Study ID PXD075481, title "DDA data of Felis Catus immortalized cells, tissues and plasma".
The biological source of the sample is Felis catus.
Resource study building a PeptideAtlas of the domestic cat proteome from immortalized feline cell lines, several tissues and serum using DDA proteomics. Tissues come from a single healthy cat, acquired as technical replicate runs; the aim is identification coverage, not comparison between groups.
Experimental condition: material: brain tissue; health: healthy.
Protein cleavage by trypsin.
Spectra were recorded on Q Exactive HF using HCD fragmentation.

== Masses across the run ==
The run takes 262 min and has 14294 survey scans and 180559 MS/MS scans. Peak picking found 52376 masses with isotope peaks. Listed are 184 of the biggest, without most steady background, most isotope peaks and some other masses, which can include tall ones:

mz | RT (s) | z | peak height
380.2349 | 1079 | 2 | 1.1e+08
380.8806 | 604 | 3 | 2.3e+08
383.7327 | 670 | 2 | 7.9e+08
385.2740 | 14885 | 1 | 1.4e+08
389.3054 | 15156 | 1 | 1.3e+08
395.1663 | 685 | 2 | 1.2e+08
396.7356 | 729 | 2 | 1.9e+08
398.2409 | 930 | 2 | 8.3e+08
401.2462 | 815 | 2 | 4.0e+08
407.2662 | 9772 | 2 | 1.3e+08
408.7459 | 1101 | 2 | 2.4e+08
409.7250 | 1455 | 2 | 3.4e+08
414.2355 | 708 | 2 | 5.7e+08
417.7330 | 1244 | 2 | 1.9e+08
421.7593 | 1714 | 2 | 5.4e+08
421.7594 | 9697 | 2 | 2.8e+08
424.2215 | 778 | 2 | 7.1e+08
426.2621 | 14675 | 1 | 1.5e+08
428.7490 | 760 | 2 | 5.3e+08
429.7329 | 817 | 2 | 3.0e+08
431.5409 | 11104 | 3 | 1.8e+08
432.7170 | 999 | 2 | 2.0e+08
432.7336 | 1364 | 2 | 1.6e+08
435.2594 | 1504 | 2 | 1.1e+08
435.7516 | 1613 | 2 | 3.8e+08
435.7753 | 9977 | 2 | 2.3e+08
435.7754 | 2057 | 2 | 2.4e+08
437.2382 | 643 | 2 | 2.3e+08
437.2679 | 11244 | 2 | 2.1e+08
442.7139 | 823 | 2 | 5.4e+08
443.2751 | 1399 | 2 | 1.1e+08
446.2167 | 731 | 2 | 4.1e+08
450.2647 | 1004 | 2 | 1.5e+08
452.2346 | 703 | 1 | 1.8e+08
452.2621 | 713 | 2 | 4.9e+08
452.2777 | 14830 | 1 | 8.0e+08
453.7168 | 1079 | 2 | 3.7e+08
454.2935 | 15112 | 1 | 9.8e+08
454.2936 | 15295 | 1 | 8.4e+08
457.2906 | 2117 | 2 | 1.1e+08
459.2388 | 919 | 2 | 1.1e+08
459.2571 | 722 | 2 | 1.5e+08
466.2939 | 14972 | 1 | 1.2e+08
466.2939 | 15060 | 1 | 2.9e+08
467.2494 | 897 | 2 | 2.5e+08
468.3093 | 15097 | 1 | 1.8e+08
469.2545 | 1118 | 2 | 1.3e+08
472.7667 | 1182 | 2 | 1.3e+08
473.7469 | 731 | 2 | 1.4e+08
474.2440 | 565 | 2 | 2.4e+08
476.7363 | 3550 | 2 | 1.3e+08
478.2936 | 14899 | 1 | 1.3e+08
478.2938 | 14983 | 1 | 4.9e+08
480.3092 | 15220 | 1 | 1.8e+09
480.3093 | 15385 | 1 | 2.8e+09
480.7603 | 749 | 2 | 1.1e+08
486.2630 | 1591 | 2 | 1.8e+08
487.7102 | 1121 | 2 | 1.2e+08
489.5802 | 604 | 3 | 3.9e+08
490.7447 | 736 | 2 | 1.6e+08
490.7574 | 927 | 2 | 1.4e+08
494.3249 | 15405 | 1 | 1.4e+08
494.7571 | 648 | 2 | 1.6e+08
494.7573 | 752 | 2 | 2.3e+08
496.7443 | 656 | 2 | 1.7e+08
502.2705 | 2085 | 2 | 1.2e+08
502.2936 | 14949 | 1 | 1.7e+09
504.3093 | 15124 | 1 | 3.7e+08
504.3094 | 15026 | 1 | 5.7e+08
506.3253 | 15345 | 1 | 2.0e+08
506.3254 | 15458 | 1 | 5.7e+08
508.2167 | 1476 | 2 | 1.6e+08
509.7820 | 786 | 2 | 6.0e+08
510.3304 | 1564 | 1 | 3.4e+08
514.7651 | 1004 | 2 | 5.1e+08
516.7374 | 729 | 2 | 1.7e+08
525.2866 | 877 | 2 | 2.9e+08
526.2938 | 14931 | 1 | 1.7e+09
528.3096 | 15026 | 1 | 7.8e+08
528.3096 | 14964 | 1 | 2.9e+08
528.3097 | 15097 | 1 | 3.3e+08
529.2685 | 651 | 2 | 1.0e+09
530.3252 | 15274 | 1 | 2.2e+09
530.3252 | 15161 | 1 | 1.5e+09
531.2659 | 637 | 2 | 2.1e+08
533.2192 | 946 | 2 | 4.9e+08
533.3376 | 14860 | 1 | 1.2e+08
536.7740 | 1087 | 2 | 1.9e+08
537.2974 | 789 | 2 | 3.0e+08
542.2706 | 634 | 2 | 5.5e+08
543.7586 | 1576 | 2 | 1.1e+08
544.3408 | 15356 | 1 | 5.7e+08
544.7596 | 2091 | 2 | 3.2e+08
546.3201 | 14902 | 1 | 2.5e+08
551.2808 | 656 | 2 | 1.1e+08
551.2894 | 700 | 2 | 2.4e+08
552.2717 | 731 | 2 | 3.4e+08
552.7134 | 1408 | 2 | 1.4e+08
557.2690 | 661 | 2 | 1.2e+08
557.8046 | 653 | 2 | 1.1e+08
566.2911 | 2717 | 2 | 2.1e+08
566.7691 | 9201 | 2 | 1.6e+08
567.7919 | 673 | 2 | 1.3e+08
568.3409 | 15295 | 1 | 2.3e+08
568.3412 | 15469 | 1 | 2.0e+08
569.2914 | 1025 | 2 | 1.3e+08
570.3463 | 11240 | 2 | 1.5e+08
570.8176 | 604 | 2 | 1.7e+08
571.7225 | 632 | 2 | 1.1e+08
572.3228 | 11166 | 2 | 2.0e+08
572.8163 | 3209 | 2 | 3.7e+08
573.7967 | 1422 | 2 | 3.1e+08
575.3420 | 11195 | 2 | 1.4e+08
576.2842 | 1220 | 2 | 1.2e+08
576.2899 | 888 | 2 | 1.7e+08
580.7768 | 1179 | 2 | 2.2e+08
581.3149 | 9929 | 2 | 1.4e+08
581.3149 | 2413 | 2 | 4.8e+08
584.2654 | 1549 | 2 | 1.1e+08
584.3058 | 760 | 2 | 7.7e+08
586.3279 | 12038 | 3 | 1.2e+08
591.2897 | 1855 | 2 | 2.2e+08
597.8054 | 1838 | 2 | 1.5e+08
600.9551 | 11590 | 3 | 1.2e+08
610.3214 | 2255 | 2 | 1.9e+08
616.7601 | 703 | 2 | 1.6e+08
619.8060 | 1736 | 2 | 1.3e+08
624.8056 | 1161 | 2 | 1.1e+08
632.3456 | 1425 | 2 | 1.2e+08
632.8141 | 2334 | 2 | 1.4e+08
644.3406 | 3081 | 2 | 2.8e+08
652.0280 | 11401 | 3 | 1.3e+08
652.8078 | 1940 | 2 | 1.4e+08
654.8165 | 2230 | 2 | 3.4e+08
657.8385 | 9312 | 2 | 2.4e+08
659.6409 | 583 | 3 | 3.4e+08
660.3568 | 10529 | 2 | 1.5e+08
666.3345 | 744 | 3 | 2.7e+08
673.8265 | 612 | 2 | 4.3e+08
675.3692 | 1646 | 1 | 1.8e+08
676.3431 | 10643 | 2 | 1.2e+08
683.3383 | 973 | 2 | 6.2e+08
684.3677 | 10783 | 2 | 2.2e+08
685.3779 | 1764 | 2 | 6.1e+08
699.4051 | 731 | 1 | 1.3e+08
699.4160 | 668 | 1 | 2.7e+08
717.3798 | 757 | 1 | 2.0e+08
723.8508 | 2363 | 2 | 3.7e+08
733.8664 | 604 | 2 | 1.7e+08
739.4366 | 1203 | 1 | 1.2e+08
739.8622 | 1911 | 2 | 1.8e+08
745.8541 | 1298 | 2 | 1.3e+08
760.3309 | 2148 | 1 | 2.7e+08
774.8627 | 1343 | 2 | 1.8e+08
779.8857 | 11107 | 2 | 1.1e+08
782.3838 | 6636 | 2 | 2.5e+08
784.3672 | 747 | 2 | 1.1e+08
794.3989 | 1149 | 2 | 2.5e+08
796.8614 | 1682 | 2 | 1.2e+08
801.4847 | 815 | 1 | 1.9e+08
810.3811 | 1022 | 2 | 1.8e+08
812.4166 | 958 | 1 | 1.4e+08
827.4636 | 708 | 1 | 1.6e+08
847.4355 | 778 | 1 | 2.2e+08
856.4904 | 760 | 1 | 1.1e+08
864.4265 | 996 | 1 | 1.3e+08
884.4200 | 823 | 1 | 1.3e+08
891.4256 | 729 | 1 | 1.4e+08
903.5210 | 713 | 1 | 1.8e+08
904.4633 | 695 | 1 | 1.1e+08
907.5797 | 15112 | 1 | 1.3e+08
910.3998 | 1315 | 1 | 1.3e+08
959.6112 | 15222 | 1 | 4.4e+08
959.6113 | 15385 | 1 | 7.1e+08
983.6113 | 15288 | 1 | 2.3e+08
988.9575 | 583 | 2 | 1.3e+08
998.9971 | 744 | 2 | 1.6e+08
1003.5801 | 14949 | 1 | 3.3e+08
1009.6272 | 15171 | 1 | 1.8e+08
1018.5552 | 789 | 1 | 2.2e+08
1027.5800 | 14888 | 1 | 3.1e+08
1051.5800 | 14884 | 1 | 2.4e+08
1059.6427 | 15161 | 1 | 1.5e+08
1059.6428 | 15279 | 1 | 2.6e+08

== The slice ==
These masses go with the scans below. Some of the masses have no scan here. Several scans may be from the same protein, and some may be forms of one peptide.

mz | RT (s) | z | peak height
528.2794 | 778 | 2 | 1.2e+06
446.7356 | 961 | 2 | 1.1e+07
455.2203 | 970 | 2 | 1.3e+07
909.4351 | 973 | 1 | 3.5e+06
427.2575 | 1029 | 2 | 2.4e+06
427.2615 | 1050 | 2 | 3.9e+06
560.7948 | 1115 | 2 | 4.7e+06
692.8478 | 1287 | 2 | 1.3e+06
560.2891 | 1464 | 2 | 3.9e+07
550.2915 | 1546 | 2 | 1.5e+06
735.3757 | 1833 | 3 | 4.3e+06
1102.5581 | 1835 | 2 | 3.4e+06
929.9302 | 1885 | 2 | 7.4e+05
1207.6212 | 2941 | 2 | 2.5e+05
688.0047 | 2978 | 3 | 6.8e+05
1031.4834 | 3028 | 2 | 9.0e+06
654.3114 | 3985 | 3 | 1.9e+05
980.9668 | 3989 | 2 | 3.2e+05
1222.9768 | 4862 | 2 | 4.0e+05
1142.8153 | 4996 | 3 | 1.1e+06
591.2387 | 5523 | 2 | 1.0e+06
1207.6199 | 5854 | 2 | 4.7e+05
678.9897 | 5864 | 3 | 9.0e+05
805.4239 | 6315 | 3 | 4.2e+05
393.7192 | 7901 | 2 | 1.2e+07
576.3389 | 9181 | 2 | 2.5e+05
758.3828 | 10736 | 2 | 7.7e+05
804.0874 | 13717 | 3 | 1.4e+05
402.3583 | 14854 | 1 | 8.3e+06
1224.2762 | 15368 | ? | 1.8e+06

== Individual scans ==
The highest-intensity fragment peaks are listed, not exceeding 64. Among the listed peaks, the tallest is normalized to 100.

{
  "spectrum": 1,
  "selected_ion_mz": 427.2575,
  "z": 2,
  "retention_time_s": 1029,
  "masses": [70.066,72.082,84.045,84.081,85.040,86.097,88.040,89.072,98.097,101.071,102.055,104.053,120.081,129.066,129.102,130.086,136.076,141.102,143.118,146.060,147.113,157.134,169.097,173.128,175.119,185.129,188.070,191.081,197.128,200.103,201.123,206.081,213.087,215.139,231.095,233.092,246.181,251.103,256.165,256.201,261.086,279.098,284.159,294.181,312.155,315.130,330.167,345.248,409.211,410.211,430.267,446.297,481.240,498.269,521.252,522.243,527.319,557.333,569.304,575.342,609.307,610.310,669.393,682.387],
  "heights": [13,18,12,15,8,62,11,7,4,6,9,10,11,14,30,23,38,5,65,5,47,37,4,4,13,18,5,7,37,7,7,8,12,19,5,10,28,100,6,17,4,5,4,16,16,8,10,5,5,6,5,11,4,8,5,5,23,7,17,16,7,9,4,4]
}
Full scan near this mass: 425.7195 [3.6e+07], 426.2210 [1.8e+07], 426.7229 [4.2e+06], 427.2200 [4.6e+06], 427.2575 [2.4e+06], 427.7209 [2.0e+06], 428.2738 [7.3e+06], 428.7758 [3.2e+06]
Suggested sequence: ALAAPPSVK, high
Protein: non-specific serine/threonine protein kinase (DCLK2, A0ABI7YNC5)
Marked peaks: {"86.097": "imm L/I", "147.113": "y1", "157.134": "a2", "129.102": "y1-18", "246.181": "y2", "130.086": "y1-17", "527.319": "y5", "185.129": "b2", "72.082": "imm V", "84.081": "imm K-17", "70.066": "imm P", "256.165": "b3", "430.267": "y4", "284.159": "internal-PSV", "669.393": "y7"}

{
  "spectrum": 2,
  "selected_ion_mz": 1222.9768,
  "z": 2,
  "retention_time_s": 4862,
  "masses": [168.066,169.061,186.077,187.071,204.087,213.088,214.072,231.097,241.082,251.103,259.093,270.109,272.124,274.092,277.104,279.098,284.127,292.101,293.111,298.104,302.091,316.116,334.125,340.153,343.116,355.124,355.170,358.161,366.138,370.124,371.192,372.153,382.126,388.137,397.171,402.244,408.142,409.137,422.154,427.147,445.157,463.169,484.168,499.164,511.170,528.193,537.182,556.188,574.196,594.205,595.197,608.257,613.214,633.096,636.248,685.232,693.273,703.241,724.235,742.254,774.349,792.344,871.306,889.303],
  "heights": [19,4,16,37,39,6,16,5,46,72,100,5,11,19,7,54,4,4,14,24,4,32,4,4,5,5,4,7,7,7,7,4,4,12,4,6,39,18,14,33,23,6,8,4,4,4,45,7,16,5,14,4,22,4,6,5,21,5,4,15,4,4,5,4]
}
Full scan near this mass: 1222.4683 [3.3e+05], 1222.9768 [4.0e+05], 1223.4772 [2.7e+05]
Suggested sequence: none found

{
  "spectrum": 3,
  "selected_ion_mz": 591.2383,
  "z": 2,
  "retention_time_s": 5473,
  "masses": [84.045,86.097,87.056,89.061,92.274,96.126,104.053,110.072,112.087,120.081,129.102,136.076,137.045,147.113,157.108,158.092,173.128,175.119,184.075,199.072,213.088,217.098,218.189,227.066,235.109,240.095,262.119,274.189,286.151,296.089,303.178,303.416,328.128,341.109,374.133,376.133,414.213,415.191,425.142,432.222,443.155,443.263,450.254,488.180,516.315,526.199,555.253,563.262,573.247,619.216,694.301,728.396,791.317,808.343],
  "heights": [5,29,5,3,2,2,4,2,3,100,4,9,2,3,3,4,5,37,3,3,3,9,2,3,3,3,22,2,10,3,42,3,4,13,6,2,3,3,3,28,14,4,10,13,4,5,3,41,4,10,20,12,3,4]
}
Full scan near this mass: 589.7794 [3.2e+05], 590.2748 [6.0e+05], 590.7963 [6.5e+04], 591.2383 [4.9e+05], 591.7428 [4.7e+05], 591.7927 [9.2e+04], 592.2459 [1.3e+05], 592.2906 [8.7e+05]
Suggested sequence: [Gln->pyro-Glu]-QDFNMMEQR, high
Protein: Class II aldolase/adducin N-terminal domain-containing protein (ADD3, A0ABI7W459)
Marked peaks: {"120.081": "imm F", "303.178": "y2", "563.262": "y4", "175.119": "y1", "432.222": "y3", "262.119": "internal-FN", "694.301": "y5", "488.180": "b4", "619.216": "b5", "286.151": "y2-17", "374.133": "b3", "84.045": "a1", "87.056": "imm N", "104.053": "imm M", "808.343": "y6", "158.092": "y1-17", "414.213": "y3-18", "791.317": "y6-17", "112.087": "imm R-17", "199.072": "a2", "157.108": "y1-18", "227.066": "b2", "415.191": "y3-17"}

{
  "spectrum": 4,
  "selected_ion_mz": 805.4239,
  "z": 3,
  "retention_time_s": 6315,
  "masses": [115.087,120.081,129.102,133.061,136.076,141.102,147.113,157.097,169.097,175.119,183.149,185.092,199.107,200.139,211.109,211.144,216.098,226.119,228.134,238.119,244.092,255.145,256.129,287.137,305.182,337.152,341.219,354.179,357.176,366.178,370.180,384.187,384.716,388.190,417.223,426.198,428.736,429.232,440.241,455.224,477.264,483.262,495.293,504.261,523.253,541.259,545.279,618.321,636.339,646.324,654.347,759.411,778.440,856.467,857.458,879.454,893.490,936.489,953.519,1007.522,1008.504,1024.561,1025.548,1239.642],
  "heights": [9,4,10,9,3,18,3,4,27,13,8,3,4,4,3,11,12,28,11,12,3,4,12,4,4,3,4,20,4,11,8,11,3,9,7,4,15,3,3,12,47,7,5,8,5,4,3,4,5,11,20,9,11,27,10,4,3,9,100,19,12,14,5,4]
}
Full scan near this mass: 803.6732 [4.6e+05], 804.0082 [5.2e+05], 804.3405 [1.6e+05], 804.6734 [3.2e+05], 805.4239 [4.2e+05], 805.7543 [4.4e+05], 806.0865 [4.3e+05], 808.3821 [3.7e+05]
Suggested sequence: LPSPTSAPQQPASQAPPLTQGQGR, high
Protein: Synapsin-1 (SYN1, A0ABI7VZJ9)
Marked peaks: {"953.519": "y9", "477.264": "y9^2", "226.119": "internal-PQ", "856.467": "y8", "169.097": "internal-AP", "354.179": "internal-PQQ", "654.347": "b7", "1007.522": "b10", "141.102": "internal-AP-28", "428.736": "y8^2", "1024.561": "y10", "175.119": "y1", "455.224": "internal-PASQA", "256.129": "internal-SAP", "216.098": "internal-SQ", "238.119": "internal-SAP-18", "646.324": "y6", "384.187": "internal-SAPQ", "211.144": "b2", "936.489": "y9-17", "759.411": "y7", "504.261": "y10-17^2", "183.149": "a2", "417.223": "y4", "636.339": "b7-18", "1239.642": "y12", "157.097": "internal-PS-28", "287.137": "internal-ASQ", "879.454": "b9", "541.259": "internal-PSPTSA", "199.107": "internal-PT", "357.176": "internal-PTSA", "545.279": "y5", "185.092": "internal-PS"}

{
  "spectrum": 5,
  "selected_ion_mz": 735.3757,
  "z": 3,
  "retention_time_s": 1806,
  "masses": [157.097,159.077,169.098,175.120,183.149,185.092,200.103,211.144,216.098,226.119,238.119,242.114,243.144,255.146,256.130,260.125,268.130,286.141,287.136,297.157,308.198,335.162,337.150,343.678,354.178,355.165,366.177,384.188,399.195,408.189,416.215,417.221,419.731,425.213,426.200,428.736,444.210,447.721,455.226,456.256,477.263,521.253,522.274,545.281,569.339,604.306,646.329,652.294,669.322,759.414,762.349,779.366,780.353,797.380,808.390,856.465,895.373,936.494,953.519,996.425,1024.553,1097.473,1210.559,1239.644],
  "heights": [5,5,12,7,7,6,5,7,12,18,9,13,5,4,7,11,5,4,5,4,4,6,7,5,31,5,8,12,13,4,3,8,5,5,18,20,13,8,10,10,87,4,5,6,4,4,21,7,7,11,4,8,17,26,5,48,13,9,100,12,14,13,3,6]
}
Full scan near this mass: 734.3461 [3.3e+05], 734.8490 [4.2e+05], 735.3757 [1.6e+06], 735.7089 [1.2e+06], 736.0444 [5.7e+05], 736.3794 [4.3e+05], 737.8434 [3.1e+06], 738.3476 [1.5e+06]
Relative to scan 4, this peptide measures about 210.14 Da lighter. Shared peaks include scan 4's y6, y7, y8, y8^2, y9, y9^2, y10 and y12. Moved by the same mass: that scan's b7 to 444.210 (b5 here), b9 to 669.322 (b7 here), b10 to 797.380 (b8 here).
Suggested sequence: SPTSAPQQPASQAPPLTQGQGR, high
Protein: Synapsin-1 (SYN1, A0ABI7VZJ9)
Marked peaks: {"953.519": "y9", "477.263": "y9^2", "856.465": "y8", "354.178": "internal-PQQ", "797.380": "b8", "646.329": "y6", "428.736": "y8^2", "426.200": "b5-18", "226.119": "internal-PQ", "780.353": "b8-17", "1024.553": "y10", "444.210": "b5", "242.114": "internal-TSA-18", "169.098": "internal-AP", "384.188": "internal-SAPQ", "216.098": "internal-SQ", "260.125": "internal-TSA", "759.414": "y7", "455.226": "internal-PASQA", "238.119": "internal-SAP-18", "936.494": "y9-17", "779.366": "b8-18", "417.221": "y4", "669.322": "b7", "256.130": "internal-SAP", "652.294": "b7-17", "183.149": "internal-PL-28", "211.144": "internal-PL", "175.120": "y1", "545.281": "y5", "185.092": "b2", "1239.644": "y12", "287.136": "internal-ASQ", "159.077": "internal-SA", "419.731": "y8-18^2", "157.097": "a2", "355.165": "b4-18", "200.103": "internal-QA", "268.130": "b3-18", "425.213": "internal-APQQ", "308.198": "internal-PPL", "297.157": "internal-APQ", "286.141": "b3", "416.215": "a5"}

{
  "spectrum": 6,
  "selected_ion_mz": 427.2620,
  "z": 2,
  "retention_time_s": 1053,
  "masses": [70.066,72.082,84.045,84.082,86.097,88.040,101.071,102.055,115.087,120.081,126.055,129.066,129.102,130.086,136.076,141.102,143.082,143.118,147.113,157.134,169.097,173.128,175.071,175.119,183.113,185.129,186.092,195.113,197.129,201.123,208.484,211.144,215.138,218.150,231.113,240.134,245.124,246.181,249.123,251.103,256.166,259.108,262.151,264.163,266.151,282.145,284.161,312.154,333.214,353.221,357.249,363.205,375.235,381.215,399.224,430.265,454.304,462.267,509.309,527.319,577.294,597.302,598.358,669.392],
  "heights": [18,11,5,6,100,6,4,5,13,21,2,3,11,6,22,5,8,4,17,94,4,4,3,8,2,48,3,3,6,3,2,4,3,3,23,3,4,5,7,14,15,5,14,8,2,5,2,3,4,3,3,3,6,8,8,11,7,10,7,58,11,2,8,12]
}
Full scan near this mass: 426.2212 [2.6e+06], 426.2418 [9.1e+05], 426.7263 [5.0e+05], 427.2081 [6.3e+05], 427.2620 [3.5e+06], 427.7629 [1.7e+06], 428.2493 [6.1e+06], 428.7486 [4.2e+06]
The same precursor as scan 1 and at about the same time. Shared peaks include scan 1's b2, b3, y1, y2, y4, y5 and y7.
Suggested sequence: ALAAPPSVK, high
Protein: non-specific serine/threonine protein kinase (DCLK2, A0ABI7YNC5)
Marked peaks: {"86.097": "imm L/I", "157.134": "a2", "527.319": "y5", "185.129": "b2", "70.066": "imm P", "147.113": "y1", "256.166": "b3", "115.087": "internal-AA-28", "669.392": "y7", "430.265": "y4", "129.102": "y1-18", "72.082": "imm V", "264.163": "y5^2", "143.082": "internal-AA", "381.215": "internal-PPSV", "598.358": "y6", "509.309": "y5-18", "84.082": "imm K-17", "130.086": "y1-17", "282.145": "internal-PPS", "246.181": "y2", "141.102": "internal-AP-28", "169.097": "internal-AP", "333.214": "y3", "353.221": "internal-LAAP", "195.113": "internal-PP", "240.134": "internal-AAP", "266.151": "internal-APP", "284.161": "internal-PSV"}

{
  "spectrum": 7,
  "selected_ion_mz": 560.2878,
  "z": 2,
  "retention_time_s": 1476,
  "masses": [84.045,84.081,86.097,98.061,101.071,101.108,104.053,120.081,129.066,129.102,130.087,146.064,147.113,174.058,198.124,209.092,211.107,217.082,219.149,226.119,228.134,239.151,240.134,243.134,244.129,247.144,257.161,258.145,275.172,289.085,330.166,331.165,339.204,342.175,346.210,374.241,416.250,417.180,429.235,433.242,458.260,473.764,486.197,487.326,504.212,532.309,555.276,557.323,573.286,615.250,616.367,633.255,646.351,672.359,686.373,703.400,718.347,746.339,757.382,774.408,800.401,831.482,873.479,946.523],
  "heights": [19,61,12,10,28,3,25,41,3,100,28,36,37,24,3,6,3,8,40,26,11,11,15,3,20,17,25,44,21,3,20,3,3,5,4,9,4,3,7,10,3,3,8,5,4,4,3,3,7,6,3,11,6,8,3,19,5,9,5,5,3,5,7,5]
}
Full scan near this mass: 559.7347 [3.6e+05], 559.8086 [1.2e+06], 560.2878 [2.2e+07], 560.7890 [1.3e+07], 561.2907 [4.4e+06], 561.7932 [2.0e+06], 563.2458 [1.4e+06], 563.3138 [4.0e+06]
Suggested sequence: [Acetyl]-MDKSELVQK, high
Protein: 14-3-3 domain-containing protein (YWHAB, A0ABI7YDN1)
Marked peaks: {"129.102": "y1-18", "84.081": "imm K-17", "258.145": "y2-17", "147.113": "y1", "146.064": "a1", "130.087": "y1-17", "101.071": "imm Q", "257.161": "y2-18", "104.053": "imm M", "174.058": "b1", "275.172": "y2", "330.166": "internal-SEL", "703.400": "y6", "84.045": "imm E-18", "86.097": "imm L/I", "633.255": "b5", "746.339": "b6", "374.241": "y3", "486.197": "b4-18", "429.235": "internal-SELV", "615.250": "b5-18", "487.326": "y4", "946.523": "y8", "718.347": "a6", "504.212": "b4", "416.250": "y7^2", "101.108": "imm K", "473.764": "y8^2", "686.373": "y6-17", "417.180": "b3", "616.367": "y5", "289.085": "b2", "458.260": "internal-KSEL"}
Likely co-fragmented peptide: FVVQNVSAQK, 2+, precursor 560.31. Ions: b2 247.144, b3 346.210, y4 433.242, y5 532.309, y6 646.351, y7 774.408, y8 873.479

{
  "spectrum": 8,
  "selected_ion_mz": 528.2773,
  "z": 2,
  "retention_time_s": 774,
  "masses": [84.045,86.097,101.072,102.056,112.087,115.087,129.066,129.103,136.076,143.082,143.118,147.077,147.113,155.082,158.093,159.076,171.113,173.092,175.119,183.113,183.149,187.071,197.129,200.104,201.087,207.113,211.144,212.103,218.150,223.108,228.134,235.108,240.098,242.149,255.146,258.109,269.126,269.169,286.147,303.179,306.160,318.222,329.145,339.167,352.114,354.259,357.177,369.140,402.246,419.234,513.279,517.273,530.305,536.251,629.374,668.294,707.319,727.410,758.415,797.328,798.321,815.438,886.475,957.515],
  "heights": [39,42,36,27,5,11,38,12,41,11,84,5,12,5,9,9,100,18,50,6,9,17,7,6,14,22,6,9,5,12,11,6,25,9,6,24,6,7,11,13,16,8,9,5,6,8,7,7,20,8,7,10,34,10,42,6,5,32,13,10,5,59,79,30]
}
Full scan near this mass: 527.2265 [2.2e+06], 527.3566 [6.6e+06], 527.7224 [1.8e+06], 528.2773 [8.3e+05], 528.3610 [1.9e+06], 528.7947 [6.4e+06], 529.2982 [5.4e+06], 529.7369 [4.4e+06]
Suggested sequence: AEQPLSSAPR, fairly high
Protein: Rab GTPase-binding effector protein 2 (RABEP2, A0ABI7Z842)
Marked peaks: {"175.119": "y1", "86.097": "imm L/I", "84.045": "imm E-18", "101.072": "imm Q", "727.410": "y7", "102.056": "imm E", "173.092": "a2", "201.087": "b2", "517.273": "y5", "329.145": "b3", "158.093": "y1-17", "419.234": "y8-18^2", "255.146": "y2-17", "112.087": "imm R-17"}
Likely co-fragmented peptide: VAAGEVQVQR, 2+, precursor 528.79. Ions: b2 171.113, b3 242.149, y2 303.179, y3 402.246, y4 530.305, y5 629.374, y6 758.415, y7 815.438, y8 886.475, y9 957.515

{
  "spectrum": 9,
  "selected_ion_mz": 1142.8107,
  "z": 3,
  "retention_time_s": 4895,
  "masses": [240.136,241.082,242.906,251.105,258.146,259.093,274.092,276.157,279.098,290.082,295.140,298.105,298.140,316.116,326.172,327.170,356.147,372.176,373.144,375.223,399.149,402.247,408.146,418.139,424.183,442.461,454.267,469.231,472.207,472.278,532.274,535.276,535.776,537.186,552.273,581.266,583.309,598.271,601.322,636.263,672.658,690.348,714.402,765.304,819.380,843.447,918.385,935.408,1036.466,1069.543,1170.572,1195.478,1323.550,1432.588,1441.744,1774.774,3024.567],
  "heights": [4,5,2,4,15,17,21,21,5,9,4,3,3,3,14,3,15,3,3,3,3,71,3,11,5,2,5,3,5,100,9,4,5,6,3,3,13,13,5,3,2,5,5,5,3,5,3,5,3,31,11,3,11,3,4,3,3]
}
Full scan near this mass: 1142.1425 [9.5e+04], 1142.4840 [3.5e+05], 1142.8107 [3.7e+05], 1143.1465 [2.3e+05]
Suggested sequence: no peptide assigned

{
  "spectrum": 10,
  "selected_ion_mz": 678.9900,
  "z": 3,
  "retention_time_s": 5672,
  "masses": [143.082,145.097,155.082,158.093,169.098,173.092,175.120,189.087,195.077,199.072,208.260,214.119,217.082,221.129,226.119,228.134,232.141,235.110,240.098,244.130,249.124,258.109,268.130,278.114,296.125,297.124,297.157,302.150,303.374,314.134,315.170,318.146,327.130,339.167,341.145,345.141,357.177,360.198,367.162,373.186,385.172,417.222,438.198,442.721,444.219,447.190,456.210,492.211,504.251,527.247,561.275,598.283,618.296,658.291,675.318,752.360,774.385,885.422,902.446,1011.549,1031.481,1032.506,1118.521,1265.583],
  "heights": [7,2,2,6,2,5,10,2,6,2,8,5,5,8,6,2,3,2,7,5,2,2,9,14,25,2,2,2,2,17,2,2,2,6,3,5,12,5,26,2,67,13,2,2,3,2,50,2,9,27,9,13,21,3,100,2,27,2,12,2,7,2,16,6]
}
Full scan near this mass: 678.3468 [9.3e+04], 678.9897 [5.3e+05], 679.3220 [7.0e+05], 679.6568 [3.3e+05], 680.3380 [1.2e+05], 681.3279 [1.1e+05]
Suggested sequence: [Gln->pyro-Glu]-QTTAAAAATFSEQVGGGSGGAGR, high
Protein: Synapsin-1 (SYN1, A0ABI7VZJ9)
Marked peaks: {"675.318": "y9", "385.172": "b4", "456.210": "b5", "774.385": "y10", "527.247": "b6", "367.162": "b4-18", "296.125": "b3-18", "618.296": "y8", "314.134": "b3", "1118.521": "y13", "417.222": "y5", "598.283": "b7", "902.446": "y11", "357.177": "a4", "175.120": "y1", "561.275": "y7", "504.251": "y6", "221.129": "internal-TF-28", "143.082": "internal-AA", "1031.481": "y12", "240.098": "internal-EQ-18", "195.077": "b2-18", "226.119": "internal-TAA-18", "1265.583": "y14", "158.093": "y1-17", "345.141": "internal-SEQ", "173.092": "internal-TA", "360.198": "y4", "214.119": "internal-AAA", "217.082": "internal-SE", "244.130": "internal-TAA", "232.141": "y2", "658.291": "y9-17", "155.082": "internal-TA-18", "199.072": "internal-SE-18", "228.134": "internal-QV", "145.097": "internal-TA-28", "249.124": "internal-TF", "492.211": "internal-FSEQ", "885.422": "y11-17", "235.110": "internal-FS", "438.198": "b5-18", "258.109": "internal-EQ", "189.087": "internal-SE-28", "752.360": "b9-18", "327.130": "internal-SEQ-18", "442.721": "y11-18^2"}

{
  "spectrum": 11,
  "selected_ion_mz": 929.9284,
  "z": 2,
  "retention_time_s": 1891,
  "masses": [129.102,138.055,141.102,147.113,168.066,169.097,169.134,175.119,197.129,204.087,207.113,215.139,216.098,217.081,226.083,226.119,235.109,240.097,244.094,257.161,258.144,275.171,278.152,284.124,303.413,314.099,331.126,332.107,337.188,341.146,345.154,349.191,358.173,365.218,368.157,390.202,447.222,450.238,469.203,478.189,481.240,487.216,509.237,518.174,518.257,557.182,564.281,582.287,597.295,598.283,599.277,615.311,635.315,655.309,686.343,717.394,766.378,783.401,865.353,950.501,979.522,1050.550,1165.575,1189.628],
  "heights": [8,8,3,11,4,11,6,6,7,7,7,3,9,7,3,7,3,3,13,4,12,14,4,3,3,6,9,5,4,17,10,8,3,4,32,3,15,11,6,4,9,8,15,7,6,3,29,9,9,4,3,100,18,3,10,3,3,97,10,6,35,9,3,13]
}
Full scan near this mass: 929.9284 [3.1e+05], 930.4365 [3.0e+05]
Suggested sequence: FSQDTDDAPVPAPAGDQK, high
Protein: Nucleobindin-1 (NUCB1, A0ABI8A8I7)
Marked peaks: {"615.311": "y6", "783.401": "y8", "979.522": "y10", "341.146": "internal-PAGD", "447.222": "y4", "509.237": "internal-PAPAGD", "275.171": "y2", "244.094": "internal-QD", "258.144": "y2-17", "147.113": "y1", "169.097": "internal-AP", "345.154": "b3-18", "686.343": "y7", "331.126": "internal-SQD", "216.098": "internal-SQ", "1050.550": "y11", "597.295": "y6-18", "129.102": "y1-18", "217.081": "internal-DT", "197.129": "internal-PV", "226.119": "internal-PAG", "207.113": "a2", "469.203": "internal-PAGDQ", "169.134": "internal-PV-28", "518.257": "y5", "314.099": "internal-DTD-18", "332.107": "internal-DTD", "337.188": "internal-PAPA", "257.161": "y2-18", "598.283": "y6-17", "478.189": "b4", "365.218": "internal-APVP", "766.378": "y8-17", "284.124": "internal-DAP", "390.202": "y3", "235.109": "b2", "1165.575": "y12", "141.102": "internal-AP-28"}

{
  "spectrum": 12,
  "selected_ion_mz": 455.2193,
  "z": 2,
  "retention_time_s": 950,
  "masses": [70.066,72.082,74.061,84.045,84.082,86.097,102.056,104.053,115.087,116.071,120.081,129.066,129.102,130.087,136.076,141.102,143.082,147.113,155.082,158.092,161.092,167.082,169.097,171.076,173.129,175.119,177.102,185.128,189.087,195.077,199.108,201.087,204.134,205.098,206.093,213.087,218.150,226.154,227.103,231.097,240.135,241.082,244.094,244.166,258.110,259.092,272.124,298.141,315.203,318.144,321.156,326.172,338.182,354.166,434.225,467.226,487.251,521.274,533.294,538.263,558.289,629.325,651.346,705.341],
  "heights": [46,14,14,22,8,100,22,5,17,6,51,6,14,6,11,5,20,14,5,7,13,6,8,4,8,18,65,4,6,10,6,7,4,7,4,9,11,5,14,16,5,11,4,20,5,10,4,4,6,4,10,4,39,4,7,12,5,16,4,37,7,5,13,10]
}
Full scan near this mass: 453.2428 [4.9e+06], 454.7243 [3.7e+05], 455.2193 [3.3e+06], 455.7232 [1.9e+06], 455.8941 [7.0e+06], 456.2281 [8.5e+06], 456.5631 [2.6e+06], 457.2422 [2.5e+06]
Suggested sequence: EEIAEYR, fairly high
Protein: Neurofilament medium polypeptide (NEFM, A0ABI7YX24)
Marked peaks: {"86.097": "imm L/I", "338.182": "y2", "538.263": "y4", "102.056": "a1", "84.045": "imm E-18", "175.119": "y1", "231.097": "a2", "651.346": "y5", "467.226": "y3", "241.082": "b2-18", "136.076": "imm Y", "321.156": "y2-17", "259.092": "b2", "158.092": "y1-17", "354.166": "b3-18"}
Likely co-fragmented peptide: AAEPEPAAAAGDAPK, 3+, precursor 455.89. Ions: b2 143.082, y1 147.113, y2 244.166, b3 272.124, y3 315.203, y5 487.251, y6 558.289, y7 629.325

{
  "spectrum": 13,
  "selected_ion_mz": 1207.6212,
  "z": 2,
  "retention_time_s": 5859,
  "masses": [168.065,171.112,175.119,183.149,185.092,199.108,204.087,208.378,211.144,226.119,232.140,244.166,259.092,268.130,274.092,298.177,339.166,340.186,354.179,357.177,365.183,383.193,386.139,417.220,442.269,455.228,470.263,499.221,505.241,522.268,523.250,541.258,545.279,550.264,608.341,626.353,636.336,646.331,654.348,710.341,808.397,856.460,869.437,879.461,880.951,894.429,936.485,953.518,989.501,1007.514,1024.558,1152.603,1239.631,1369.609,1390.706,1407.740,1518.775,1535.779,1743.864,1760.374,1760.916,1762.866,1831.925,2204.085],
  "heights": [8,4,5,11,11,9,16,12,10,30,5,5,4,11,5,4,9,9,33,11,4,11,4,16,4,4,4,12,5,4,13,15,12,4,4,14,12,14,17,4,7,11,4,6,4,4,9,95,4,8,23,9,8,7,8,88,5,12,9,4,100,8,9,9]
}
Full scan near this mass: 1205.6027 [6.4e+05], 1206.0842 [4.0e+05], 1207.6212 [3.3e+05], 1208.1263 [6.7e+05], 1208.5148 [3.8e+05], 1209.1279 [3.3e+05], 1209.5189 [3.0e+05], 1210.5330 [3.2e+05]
The same neutral mass as scan 4, at another charge, but 8 min earlier. Recurring here: that scan's y1, y4, y5, y6, y8, y9, y10 and y12.
Suggested sequence: LPSPTSAPQQPASQAPPLTQGQGR, high
Protein: Synapsin-1 (SYN1, A0ABI7VZJ9)
Marked peaks: {"1760.916": "y17", "953.518": "y9", "1407.740": "y14", "354.179": "internal-PQQ", "226.119": "internal-PQ", "1024.558": "y10", "654.348": "b7", "417.220": "y4", "541.258": "internal-PSPTSA", "626.353": "a7", "646.331": "y6", "636.336": "b7-18", "545.279": "y5", "1535.779": "y15", "185.092": "internal-PS", "383.193": "internal-PSPT", "183.149": "a2", "856.460": "y8", "357.177": "internal-PTSA", "211.144": "b2", "936.485": "y9-17", "1743.864": "y17-17", "2204.085": "y22", "199.108": "internal-PT", "1831.925": "y18", "1152.603": "y11", "1239.631": "y12", "1390.706": "b14", "1007.514": "b10", "879.461": "b9", "175.119": "y1", "232.140": "y2", "1518.775": "y15-17", "880.951": "y17^2", "171.112": "internal-PT-28", "989.501": "b10-18", "522.268": "internal-PQQPA", "298.177": "b3", "455.228": "internal-PASQA"}

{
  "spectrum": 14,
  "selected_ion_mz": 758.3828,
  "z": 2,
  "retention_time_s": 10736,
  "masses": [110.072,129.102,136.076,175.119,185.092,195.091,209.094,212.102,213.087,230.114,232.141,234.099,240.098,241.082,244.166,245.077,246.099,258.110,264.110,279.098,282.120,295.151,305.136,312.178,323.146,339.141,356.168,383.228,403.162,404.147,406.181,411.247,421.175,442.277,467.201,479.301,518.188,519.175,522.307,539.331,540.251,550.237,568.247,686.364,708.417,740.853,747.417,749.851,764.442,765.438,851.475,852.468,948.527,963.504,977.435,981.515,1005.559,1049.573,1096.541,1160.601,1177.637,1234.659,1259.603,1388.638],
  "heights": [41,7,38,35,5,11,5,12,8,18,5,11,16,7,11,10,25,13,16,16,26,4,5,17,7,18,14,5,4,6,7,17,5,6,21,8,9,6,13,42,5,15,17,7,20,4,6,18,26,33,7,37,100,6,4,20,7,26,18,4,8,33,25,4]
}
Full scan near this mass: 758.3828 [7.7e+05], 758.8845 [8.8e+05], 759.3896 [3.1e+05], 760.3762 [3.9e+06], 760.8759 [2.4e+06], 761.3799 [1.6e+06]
Suggested sequence: GSHGQTPSPGAPPLGR, high
Protein: Synapsin-1 (SYN1, A0ABI7VZJ9)
Marked peaks: {"948.527": "y10", "539.331": "y5", "110.072": "imm H", "175.119": "y1", "1234.659": "y13", "282.120": "b3", "764.442": "y8", "1049.573": "y11", "467.201": "b5", "339.141": "b4", "230.114": "internal-QT", "568.247": "b6", "264.110": "b3-18", "550.237": "b6-18", "522.307": "y5-17", "212.102": "internal-QT-18", "1177.637": "y12", "851.475": "y9", "323.146": "internal-HGQ", "686.364": "y14^2", "442.277": "y4", "747.417": "y8-17", "540.251": "a6", "185.092": "internal-PS", "232.141": "y2", "1160.601": "y12-17"}
Likely co-fragmented peptide: QEYDESGPSIVHR, 2+, precursor 758.86. Ions: b2 258.110, y2 312.178, y3 411.247, b3 421.175, y6 708.417, y7 765.438, y8 852.468, y9 981.515, y10 1096.541, y11 1259.603, y12 1388.638

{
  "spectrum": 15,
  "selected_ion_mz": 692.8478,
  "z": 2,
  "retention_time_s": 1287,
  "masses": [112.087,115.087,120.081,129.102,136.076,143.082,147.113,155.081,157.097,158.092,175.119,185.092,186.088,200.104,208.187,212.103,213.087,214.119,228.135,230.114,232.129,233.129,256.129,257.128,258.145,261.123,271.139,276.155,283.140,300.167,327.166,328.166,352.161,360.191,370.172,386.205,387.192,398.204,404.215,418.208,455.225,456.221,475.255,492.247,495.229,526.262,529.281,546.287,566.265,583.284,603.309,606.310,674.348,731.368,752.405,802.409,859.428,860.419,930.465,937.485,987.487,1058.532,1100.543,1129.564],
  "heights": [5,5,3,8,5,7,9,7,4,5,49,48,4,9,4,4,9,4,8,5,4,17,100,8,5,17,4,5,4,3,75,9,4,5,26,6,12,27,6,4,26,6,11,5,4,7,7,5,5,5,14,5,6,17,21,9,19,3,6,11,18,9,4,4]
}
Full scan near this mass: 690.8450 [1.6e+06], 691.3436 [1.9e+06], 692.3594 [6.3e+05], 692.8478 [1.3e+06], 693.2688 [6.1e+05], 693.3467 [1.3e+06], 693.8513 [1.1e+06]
Suggested sequence: [Acetyl]-AAAAAGAGAGAGAAQEK, high
Protein: Vacuolar fusion protein CCZ1 homolog (CCZ1, A0ABI7WMH6)
Marked peaks: {"256.129": "b3", "327.166": "b4", "185.092": "b2", "398.204": "b5", "455.225": "b6", "859.428": "y10", "987.487": "y12", "731.368": "y8", "603.309": "y6", "387.192": "y3-17", "475.255": "y4", "802.409": "y9", "200.104": "internal-AQ", "147.113": "y1", "1058.532": "y13", "228.135": "a3", "129.102": "y1-18", "143.082": "internal-AA", "526.262": "b7", "386.205": "y3-18", "404.215": "y3", "674.348": "y7", "930.465": "y11", "115.087": "internal-AA-28", "276.155": "y2", "258.145": "y2-18", "546.287": "y5", "583.284": "b8", "214.119": "internal-AAA", "271.139": "internal-AAQ", "157.097": "a2", "186.088": "internal-GAG", "1129.564": "y14"}

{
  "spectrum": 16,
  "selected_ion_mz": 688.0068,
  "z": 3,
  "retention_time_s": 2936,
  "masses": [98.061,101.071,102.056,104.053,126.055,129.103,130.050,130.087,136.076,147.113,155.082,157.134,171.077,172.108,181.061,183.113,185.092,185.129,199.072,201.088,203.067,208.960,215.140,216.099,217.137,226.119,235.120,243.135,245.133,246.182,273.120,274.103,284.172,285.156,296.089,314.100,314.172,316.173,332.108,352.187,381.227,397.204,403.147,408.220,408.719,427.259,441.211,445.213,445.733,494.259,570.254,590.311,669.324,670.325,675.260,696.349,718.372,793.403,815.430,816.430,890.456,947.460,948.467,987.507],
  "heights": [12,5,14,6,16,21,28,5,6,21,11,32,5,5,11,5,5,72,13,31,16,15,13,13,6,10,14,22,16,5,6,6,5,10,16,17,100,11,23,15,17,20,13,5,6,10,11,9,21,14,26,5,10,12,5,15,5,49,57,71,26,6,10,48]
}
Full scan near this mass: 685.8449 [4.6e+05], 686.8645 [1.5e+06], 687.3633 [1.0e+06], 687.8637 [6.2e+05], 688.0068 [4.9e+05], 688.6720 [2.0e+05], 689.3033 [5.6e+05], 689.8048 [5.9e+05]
Suggested sequence: [Acetyl]-SSDASQGVVTTPPPPSMPHK, high
Protein: Class II aldolase/adducin N-terminal domain-containing protein (ADD3, A0ABI7W459)
Marked peaks: {"793.403": "y7", "987.507": "y9", "130.050": "b1", "890.456": "y8", "332.108": "b3", "147.113": "y1", "445.733": "y8^2", "129.103": "y1-18", "397.204": "y7^2", "314.100": "b3-18", "381.227": "y3", "696.349": "y6", "494.259": "y9^2", "102.056": "a1", "199.072": "b2-18", "403.147": "b4", "285.156": "internal-QGV", "274.103": "internal-SDA", "273.120": "internal-SQG", "104.053": "imm M", "284.172": "y2", "130.087": "y1-17", "675.260": "b7", "101.071": "imm Q"}
Likely co-fragmented peptide: IAELMPGASGAEVK, 2+, precursor 686.86. Ions: b2 185.129, y2 246.182, b3 314.172, b4 427.259, y6 590.311, y8 718.372, y9 815.430

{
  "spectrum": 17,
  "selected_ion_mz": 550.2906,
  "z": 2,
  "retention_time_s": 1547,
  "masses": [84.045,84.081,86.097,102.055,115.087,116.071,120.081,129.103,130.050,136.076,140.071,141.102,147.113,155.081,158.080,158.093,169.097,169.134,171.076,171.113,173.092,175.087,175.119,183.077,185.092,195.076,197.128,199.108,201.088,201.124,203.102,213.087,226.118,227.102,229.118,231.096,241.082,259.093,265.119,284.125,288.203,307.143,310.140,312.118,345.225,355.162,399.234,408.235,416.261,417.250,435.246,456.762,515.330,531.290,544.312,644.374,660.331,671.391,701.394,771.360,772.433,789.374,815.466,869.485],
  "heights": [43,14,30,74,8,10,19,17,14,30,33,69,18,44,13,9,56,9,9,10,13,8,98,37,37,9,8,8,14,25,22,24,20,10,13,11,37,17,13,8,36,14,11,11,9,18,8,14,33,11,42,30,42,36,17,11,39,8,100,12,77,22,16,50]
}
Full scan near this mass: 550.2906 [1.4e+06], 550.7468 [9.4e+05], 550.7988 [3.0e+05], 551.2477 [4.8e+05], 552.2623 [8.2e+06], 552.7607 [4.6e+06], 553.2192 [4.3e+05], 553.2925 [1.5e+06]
Suggested sequence: ETPAGEVAAVR, high
Protein: Adhesion G protein-coupled receptor B1 (ADGRB1, A0ABI7VTT7)
Marked peaks: {"701.394": "y7", "175.119": "y1", "772.433": "y8", "102.055": "a1", "869.485": "y9", "84.045": "imm E-18", "435.246": "y9^2", "515.330": "y5", "416.261": "y4", "213.087": "b2-18", "203.102": "a2", "226.118": "internal-PAG", "355.162": "internal-PAGE", "310.140": "b3-18", "644.374": "y6", "231.096": "b2", "345.225": "y3", "158.093": "y1-17", "399.234": "y4-17"}

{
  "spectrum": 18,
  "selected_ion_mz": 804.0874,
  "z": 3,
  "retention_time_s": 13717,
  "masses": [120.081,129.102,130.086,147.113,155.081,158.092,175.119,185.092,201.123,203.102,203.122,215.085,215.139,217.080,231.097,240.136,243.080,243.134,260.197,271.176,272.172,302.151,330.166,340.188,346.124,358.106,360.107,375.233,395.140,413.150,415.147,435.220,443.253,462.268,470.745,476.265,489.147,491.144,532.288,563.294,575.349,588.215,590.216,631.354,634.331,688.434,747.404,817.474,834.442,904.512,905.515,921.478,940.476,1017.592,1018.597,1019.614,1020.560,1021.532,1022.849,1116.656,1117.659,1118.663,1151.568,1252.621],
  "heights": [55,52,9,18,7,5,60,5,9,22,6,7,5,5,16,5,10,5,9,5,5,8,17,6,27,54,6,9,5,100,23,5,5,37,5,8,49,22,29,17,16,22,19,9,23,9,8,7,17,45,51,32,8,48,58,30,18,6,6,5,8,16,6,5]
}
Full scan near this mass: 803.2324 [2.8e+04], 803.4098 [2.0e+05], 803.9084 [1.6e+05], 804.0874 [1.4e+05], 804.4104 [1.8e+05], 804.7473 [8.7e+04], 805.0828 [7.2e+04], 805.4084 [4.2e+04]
Suggested sequence: GSEKPLEQAFATMVSSLASGMIR, high
Protein: Phosphatidylinositol-3-phosphatase SAC1 (SACM1L, A0ABI8ALI2)
Marked peaks: {"175.119": "y1", "120.081": "imm F", "921.478": "y9", "634.331": "y6", "1020.560": "y10", "563.294": "y5", "834.442": "y8", "940.476": "b9", "747.404": "y7", "302.151": "internal-GMI", "476.265": "y4", "1151.568": "y11", "340.188": "internal-PLE", "1252.621": "y12", "435.220": "b8^2", "470.745": "b9^2", "271.176": "y2-17", "158.092": "y1-17"}

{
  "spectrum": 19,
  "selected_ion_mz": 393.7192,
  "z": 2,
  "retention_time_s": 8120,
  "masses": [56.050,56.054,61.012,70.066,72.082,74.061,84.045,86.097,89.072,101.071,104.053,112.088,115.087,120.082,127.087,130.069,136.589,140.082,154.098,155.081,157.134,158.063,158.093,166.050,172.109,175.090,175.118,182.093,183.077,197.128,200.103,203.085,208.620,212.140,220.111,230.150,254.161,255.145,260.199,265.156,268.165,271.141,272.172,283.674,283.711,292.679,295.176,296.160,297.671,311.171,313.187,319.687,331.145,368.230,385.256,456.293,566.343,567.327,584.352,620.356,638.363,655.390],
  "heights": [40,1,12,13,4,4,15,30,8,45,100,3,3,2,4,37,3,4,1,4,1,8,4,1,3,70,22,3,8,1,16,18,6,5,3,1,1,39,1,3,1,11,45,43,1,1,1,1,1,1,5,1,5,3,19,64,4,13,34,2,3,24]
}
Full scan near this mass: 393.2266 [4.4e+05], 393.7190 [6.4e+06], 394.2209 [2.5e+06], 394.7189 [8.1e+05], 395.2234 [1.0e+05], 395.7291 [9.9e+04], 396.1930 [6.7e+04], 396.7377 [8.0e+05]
Suggested sequence: MAQALPR, high
Protein: Synapsin-1 (SYN1, A0ABI7VZJ9)
Marked peaks: {"104.053": "imm M", "175.090": "a2", "456.293": "y4", "101.071": "imm Q", "272.172": "y2", "255.145": "y2-17", "584.352": "y5", "86.097": "imm L/I", "655.390": "y6", "175.118": "y1", "385.256": "y3", "203.085": "b2", "200.103": "internal-AQ", "84.045": "imm Q-17", "567.327": "y5-17", "70.066": "imm P", "271.141": "internal-AQA", "331.145": "b3", "313.187": "internal-QAL", "158.093": "y1-17", "112.088": "imm R-17", "368.230": "y3-17", "172.109": "internal-AQ-28", "638.363": "y6-17", "254.161": "y2-18", "319.687": "y6-17^2", "292.679": "y5^2"}

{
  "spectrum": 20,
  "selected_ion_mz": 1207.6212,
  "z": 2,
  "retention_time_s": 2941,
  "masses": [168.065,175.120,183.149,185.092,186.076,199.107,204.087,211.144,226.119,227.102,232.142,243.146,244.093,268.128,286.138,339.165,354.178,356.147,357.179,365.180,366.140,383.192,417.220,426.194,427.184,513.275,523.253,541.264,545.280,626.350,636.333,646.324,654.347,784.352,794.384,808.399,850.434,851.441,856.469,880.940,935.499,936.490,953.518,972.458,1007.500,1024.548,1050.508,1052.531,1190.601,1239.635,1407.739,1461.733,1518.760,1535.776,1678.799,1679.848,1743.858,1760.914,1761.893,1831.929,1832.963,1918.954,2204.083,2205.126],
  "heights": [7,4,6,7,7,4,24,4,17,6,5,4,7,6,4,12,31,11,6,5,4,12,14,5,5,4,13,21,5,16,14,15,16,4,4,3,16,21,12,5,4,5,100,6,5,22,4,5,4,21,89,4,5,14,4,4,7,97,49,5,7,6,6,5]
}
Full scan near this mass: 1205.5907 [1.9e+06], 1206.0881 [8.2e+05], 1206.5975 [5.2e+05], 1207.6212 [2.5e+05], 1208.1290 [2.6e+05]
Same precursor as scan 13, but 49 min earlier. Recurring here: that scan's y10, y12, y14, y15, y17, y17^2, y18 and y22.
Suggested sequence: LPSPTSAPQQPASQAPPLTQGQGR, high
Protein: Synapsin-1 (SYN1, A0ABI7VZJ9)
Marked peaks: {"953.518": "y9", "1760.914": "y17", "1407.739": "y14", "354.178": "internal-PQQ", "1024.548": "y10", "541.264": "internal-PSPTSA", "1239.635": "y12", "226.119": "internal-PQ", "626.350": "a7", "654.347": "b7", "646.324": "y6", "636.333": "b7-18", "1535.776": "y15", "417.220": "y4", "383.192": "internal-PSPT", "856.469": "y8", "185.092": "internal-PS", "1743.858": "y17-17", "268.128": "internal-SPT-18", "1918.954": "y19", "183.149": "a2", "2204.083": "y22", "1831.929": "y18", "1007.500": "b10", "545.280": "y5", "1518.760": "y15-17", "232.142": "y2", "936.490": "y9-17", "880.940": "y17^2", "286.138": "internal-SPT", "1050.508": "y21-17^2", "199.107": "internal-PT", "1461.733": "b15", "935.499": "y9-18", "211.144": "b2", "175.120": "y1"}

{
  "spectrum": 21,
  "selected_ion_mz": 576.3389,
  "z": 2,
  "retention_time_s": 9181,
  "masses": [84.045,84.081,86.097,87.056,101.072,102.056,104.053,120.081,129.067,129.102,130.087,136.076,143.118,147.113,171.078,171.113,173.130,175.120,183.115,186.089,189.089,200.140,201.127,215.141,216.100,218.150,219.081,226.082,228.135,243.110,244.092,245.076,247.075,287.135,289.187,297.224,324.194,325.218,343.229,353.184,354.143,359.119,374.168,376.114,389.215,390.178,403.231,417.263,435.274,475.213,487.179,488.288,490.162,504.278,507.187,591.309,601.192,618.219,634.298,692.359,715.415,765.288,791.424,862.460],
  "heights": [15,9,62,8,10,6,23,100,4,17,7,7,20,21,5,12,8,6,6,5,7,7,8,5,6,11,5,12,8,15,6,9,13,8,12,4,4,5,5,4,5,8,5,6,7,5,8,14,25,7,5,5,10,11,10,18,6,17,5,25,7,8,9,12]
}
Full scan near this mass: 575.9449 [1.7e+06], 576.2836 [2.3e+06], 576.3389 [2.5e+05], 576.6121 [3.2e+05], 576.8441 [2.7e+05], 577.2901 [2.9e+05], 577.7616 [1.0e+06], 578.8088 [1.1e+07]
Suggested sequence: [Gln->pyro-Glu]-QVIINLVNQK, high
Protein: Phosphatidylinositol-3-phosphatase SAC1 (SACM1L, A0ABI8ALI2)
Marked peaks: {"86.097": "imm L/I", "147.113": "y1", "129.102": "y1-18", "84.045": "a1", "101.072": "imm Q", "84.081": "imm K-17", "87.056": "imm N", "715.415": "y6", "130.087": "y1-17", "389.215": "y3", "183.115": "a2", "488.288": "y4", "324.194": "b3"}

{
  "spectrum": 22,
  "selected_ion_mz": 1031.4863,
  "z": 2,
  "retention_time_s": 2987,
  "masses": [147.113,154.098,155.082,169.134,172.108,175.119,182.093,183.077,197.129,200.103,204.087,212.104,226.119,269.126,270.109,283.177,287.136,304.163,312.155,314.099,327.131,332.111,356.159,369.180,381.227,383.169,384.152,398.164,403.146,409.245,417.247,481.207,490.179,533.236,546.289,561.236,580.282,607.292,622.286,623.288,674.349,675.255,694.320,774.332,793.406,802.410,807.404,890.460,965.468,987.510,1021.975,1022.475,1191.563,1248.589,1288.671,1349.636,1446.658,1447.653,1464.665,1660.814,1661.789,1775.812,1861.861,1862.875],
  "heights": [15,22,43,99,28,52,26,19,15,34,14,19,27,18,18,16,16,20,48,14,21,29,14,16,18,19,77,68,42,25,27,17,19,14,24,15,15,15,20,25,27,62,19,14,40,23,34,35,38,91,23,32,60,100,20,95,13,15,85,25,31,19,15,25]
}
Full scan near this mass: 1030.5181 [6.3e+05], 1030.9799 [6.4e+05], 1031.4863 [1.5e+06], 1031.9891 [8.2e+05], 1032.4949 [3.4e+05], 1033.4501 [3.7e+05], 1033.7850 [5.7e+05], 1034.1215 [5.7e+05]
Same neutral mass as scan 16, at another charge. Recurring here: scan 16's b3, b4, b7, y1, y3, y7, y8 and y9.
Suggested sequence: [Acetyl]-SSDASQGVVTTPPPPSMPHK, fairly high
Protein: Class II aldolase/adducin N-terminal domain-containing protein (ADD3, A0ABI7W459)
Marked peaks: {"1349.636": "b14-17", "987.510": "y9", "675.255": "b7", "403.146": "b4", "793.406": "y7", "890.460": "y8", "1022.475": "prec-18^2", "332.111": "b3", "1288.671": "y12", "490.179": "b5", "381.227": "y3", "147.113": "y1", "607.292": "internal-PPPPSM", "1447.653": "b15-17 isotope", "314.099": "b3-18", "774.332": "b8", "1446.658": "b15-17"}
Likely co-fragmented peptide: QASGGPVDTGPEYQQELER, 2+, precursor 1030.98. Ions: y1 175.119, b2 200.103, b3 287.136, y2 304.163, y3 417.247, y4 546.289, y5 674.349, y6 802.410, y7 965.468, y9 1191.563, y10 1248.589, y12 1464.665, y17 1861.861

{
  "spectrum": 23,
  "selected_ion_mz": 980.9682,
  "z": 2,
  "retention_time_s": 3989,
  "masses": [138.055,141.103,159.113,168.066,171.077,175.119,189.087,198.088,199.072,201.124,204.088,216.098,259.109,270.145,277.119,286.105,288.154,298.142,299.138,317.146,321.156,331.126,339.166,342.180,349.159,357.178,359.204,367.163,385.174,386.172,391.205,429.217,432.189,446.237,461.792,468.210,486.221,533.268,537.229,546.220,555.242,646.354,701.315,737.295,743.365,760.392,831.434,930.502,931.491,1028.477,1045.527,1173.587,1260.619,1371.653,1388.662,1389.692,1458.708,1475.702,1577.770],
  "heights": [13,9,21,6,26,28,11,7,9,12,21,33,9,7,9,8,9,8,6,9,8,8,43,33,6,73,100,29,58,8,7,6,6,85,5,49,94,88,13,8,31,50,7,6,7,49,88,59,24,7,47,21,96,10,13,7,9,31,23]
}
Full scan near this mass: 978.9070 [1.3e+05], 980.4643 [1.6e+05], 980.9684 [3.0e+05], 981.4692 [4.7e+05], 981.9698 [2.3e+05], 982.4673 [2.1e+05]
Suggested sequence: [Gln->pyro-Glu]-QSSVTSQSQDVANLSSPSR, high
Protein: Calcium-transporting ATPase (ATP2B2, A0ABI7X189)
Marked peaks: {"359.204": "y3", "1260.619": "y12", "486.221": "b5", "533.268": "y5", "831.434": "y8", "446.237": "y4", "357.178": "a4", "930.502": "y9", "385.174": "b4", "646.354": "y6", "760.392": "y7", "468.210": "b5-18", "1045.527": "y10", "216.098": "internal-SQ", "342.180": "y3-17", "1475.702": "y14", "555.242": "b6-18", "367.163": "b4-18", "175.119": "y1", "171.077": "a2", "1173.587": "y11", "1388.662": "y13", "201.124": "internal-VT", "189.087": "internal-TS", "1371.653": "y13-17", "317.146": "internal-TSQ", "288.154": "internal-SVT", "199.072": "b2", "331.126": "internal-SQD", "286.105": "b3", "198.088": "internal-SQ-18", "270.145": "internal-SVT-18", "701.315": "b7", "743.365": "y7-17"}

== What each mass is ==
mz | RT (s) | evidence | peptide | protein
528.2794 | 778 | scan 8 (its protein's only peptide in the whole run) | AEQPLSSAPR | RABEP2 (rests on one peptide)
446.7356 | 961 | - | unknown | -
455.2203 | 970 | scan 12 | EEIAEYR | NEFM
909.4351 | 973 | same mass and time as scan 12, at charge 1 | EEIAEYR | NEFM
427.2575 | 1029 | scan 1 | ALAAPPSVK | DCLK2
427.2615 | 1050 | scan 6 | ALAAPPSVK | DCLK2
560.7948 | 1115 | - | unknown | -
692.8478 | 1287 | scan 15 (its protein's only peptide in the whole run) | [Acetyl]-AAAAAGAGAGAGAAQEK | CCZ1 (rests on one peptide)
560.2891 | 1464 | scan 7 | [Acetyl]-MDKSELVQK | YWHAB
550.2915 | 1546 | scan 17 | ETPAGEVAAVR | ADGRB1
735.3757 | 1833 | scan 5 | SPTSAPQQPASQAPPLTQGQGR | SYN1
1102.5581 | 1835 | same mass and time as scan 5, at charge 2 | SPTSAPQQPASQAPPLTQGQGR | SYN1
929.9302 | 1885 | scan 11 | FSQDTDDAPVPAPAGDQK | NUCB1
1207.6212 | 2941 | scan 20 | LPSPTSAPQQPASQAPPLTQGQGR | SYN1
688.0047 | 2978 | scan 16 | [Acetyl]-SSDASQGVVTTPPPPSMPHK | ADD3
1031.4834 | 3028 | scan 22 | [Acetyl]-SSDASQGVVTTPPPPSMPHK | ADD3
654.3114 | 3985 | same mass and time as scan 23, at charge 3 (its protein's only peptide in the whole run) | [Gln->pyro-Glu]-QSSVTSQSQDVANLSSPSR | ATP2B2 (rests on one peptide)
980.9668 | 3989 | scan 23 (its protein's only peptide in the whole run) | [Gln->pyro-Glu]-QSSVTSQSQDVANLSSPSR | ATP2B2 (rests on one peptide)
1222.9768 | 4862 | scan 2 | unknown | -
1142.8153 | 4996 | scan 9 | unknown | -
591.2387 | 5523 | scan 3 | [Gln->pyro-Glu]-QDFNMMEQR | ADD3
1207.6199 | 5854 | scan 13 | LPSPTSAPQQPASQAPPLTQGQGR | SYN1
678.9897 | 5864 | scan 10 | [Gln->pyro-Glu]-QTTAAAAATFSEQVGGGSGGAGR | SYN1
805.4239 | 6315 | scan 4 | LPSPTSAPQQPASQAPPLTQGQGR | SYN1
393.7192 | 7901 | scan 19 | MAQALPR | SYN1
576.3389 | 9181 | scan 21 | [Gln->pyro-Glu]-QVIINLVNQK | SACM1L
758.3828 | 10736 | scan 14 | GSHGQTPSPGAPPLGR | SYN1
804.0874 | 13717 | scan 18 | GSEKPLEQAFATMVSSLASGMIR | SACM1L
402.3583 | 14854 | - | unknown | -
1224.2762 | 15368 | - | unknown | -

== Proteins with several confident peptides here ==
- Scans 3, 16 and 22: 2 peptides of Class II aldolase/adducin N-terminal domain-containing protein (ADD3, A0ABI7W459). These scans cover residues 2-21 and 47-55 of its 706 residues.
- Scans 4, 5, 10, 13, 14, 19 and 20: 5 peptides of Synapsin-1 (SYN1, A0ABI7VZJ9). These scans cover residues 86-108, 414-420, 431-446 and 508-531 of its 706 residues.
- Scans 18 and 21: 2 peptides of Phosphatidylinositol-3-phosphatase SAC1 (SACM1L, A0ABI8ALI2). These scans cover residues 302-334 of its 587 residues.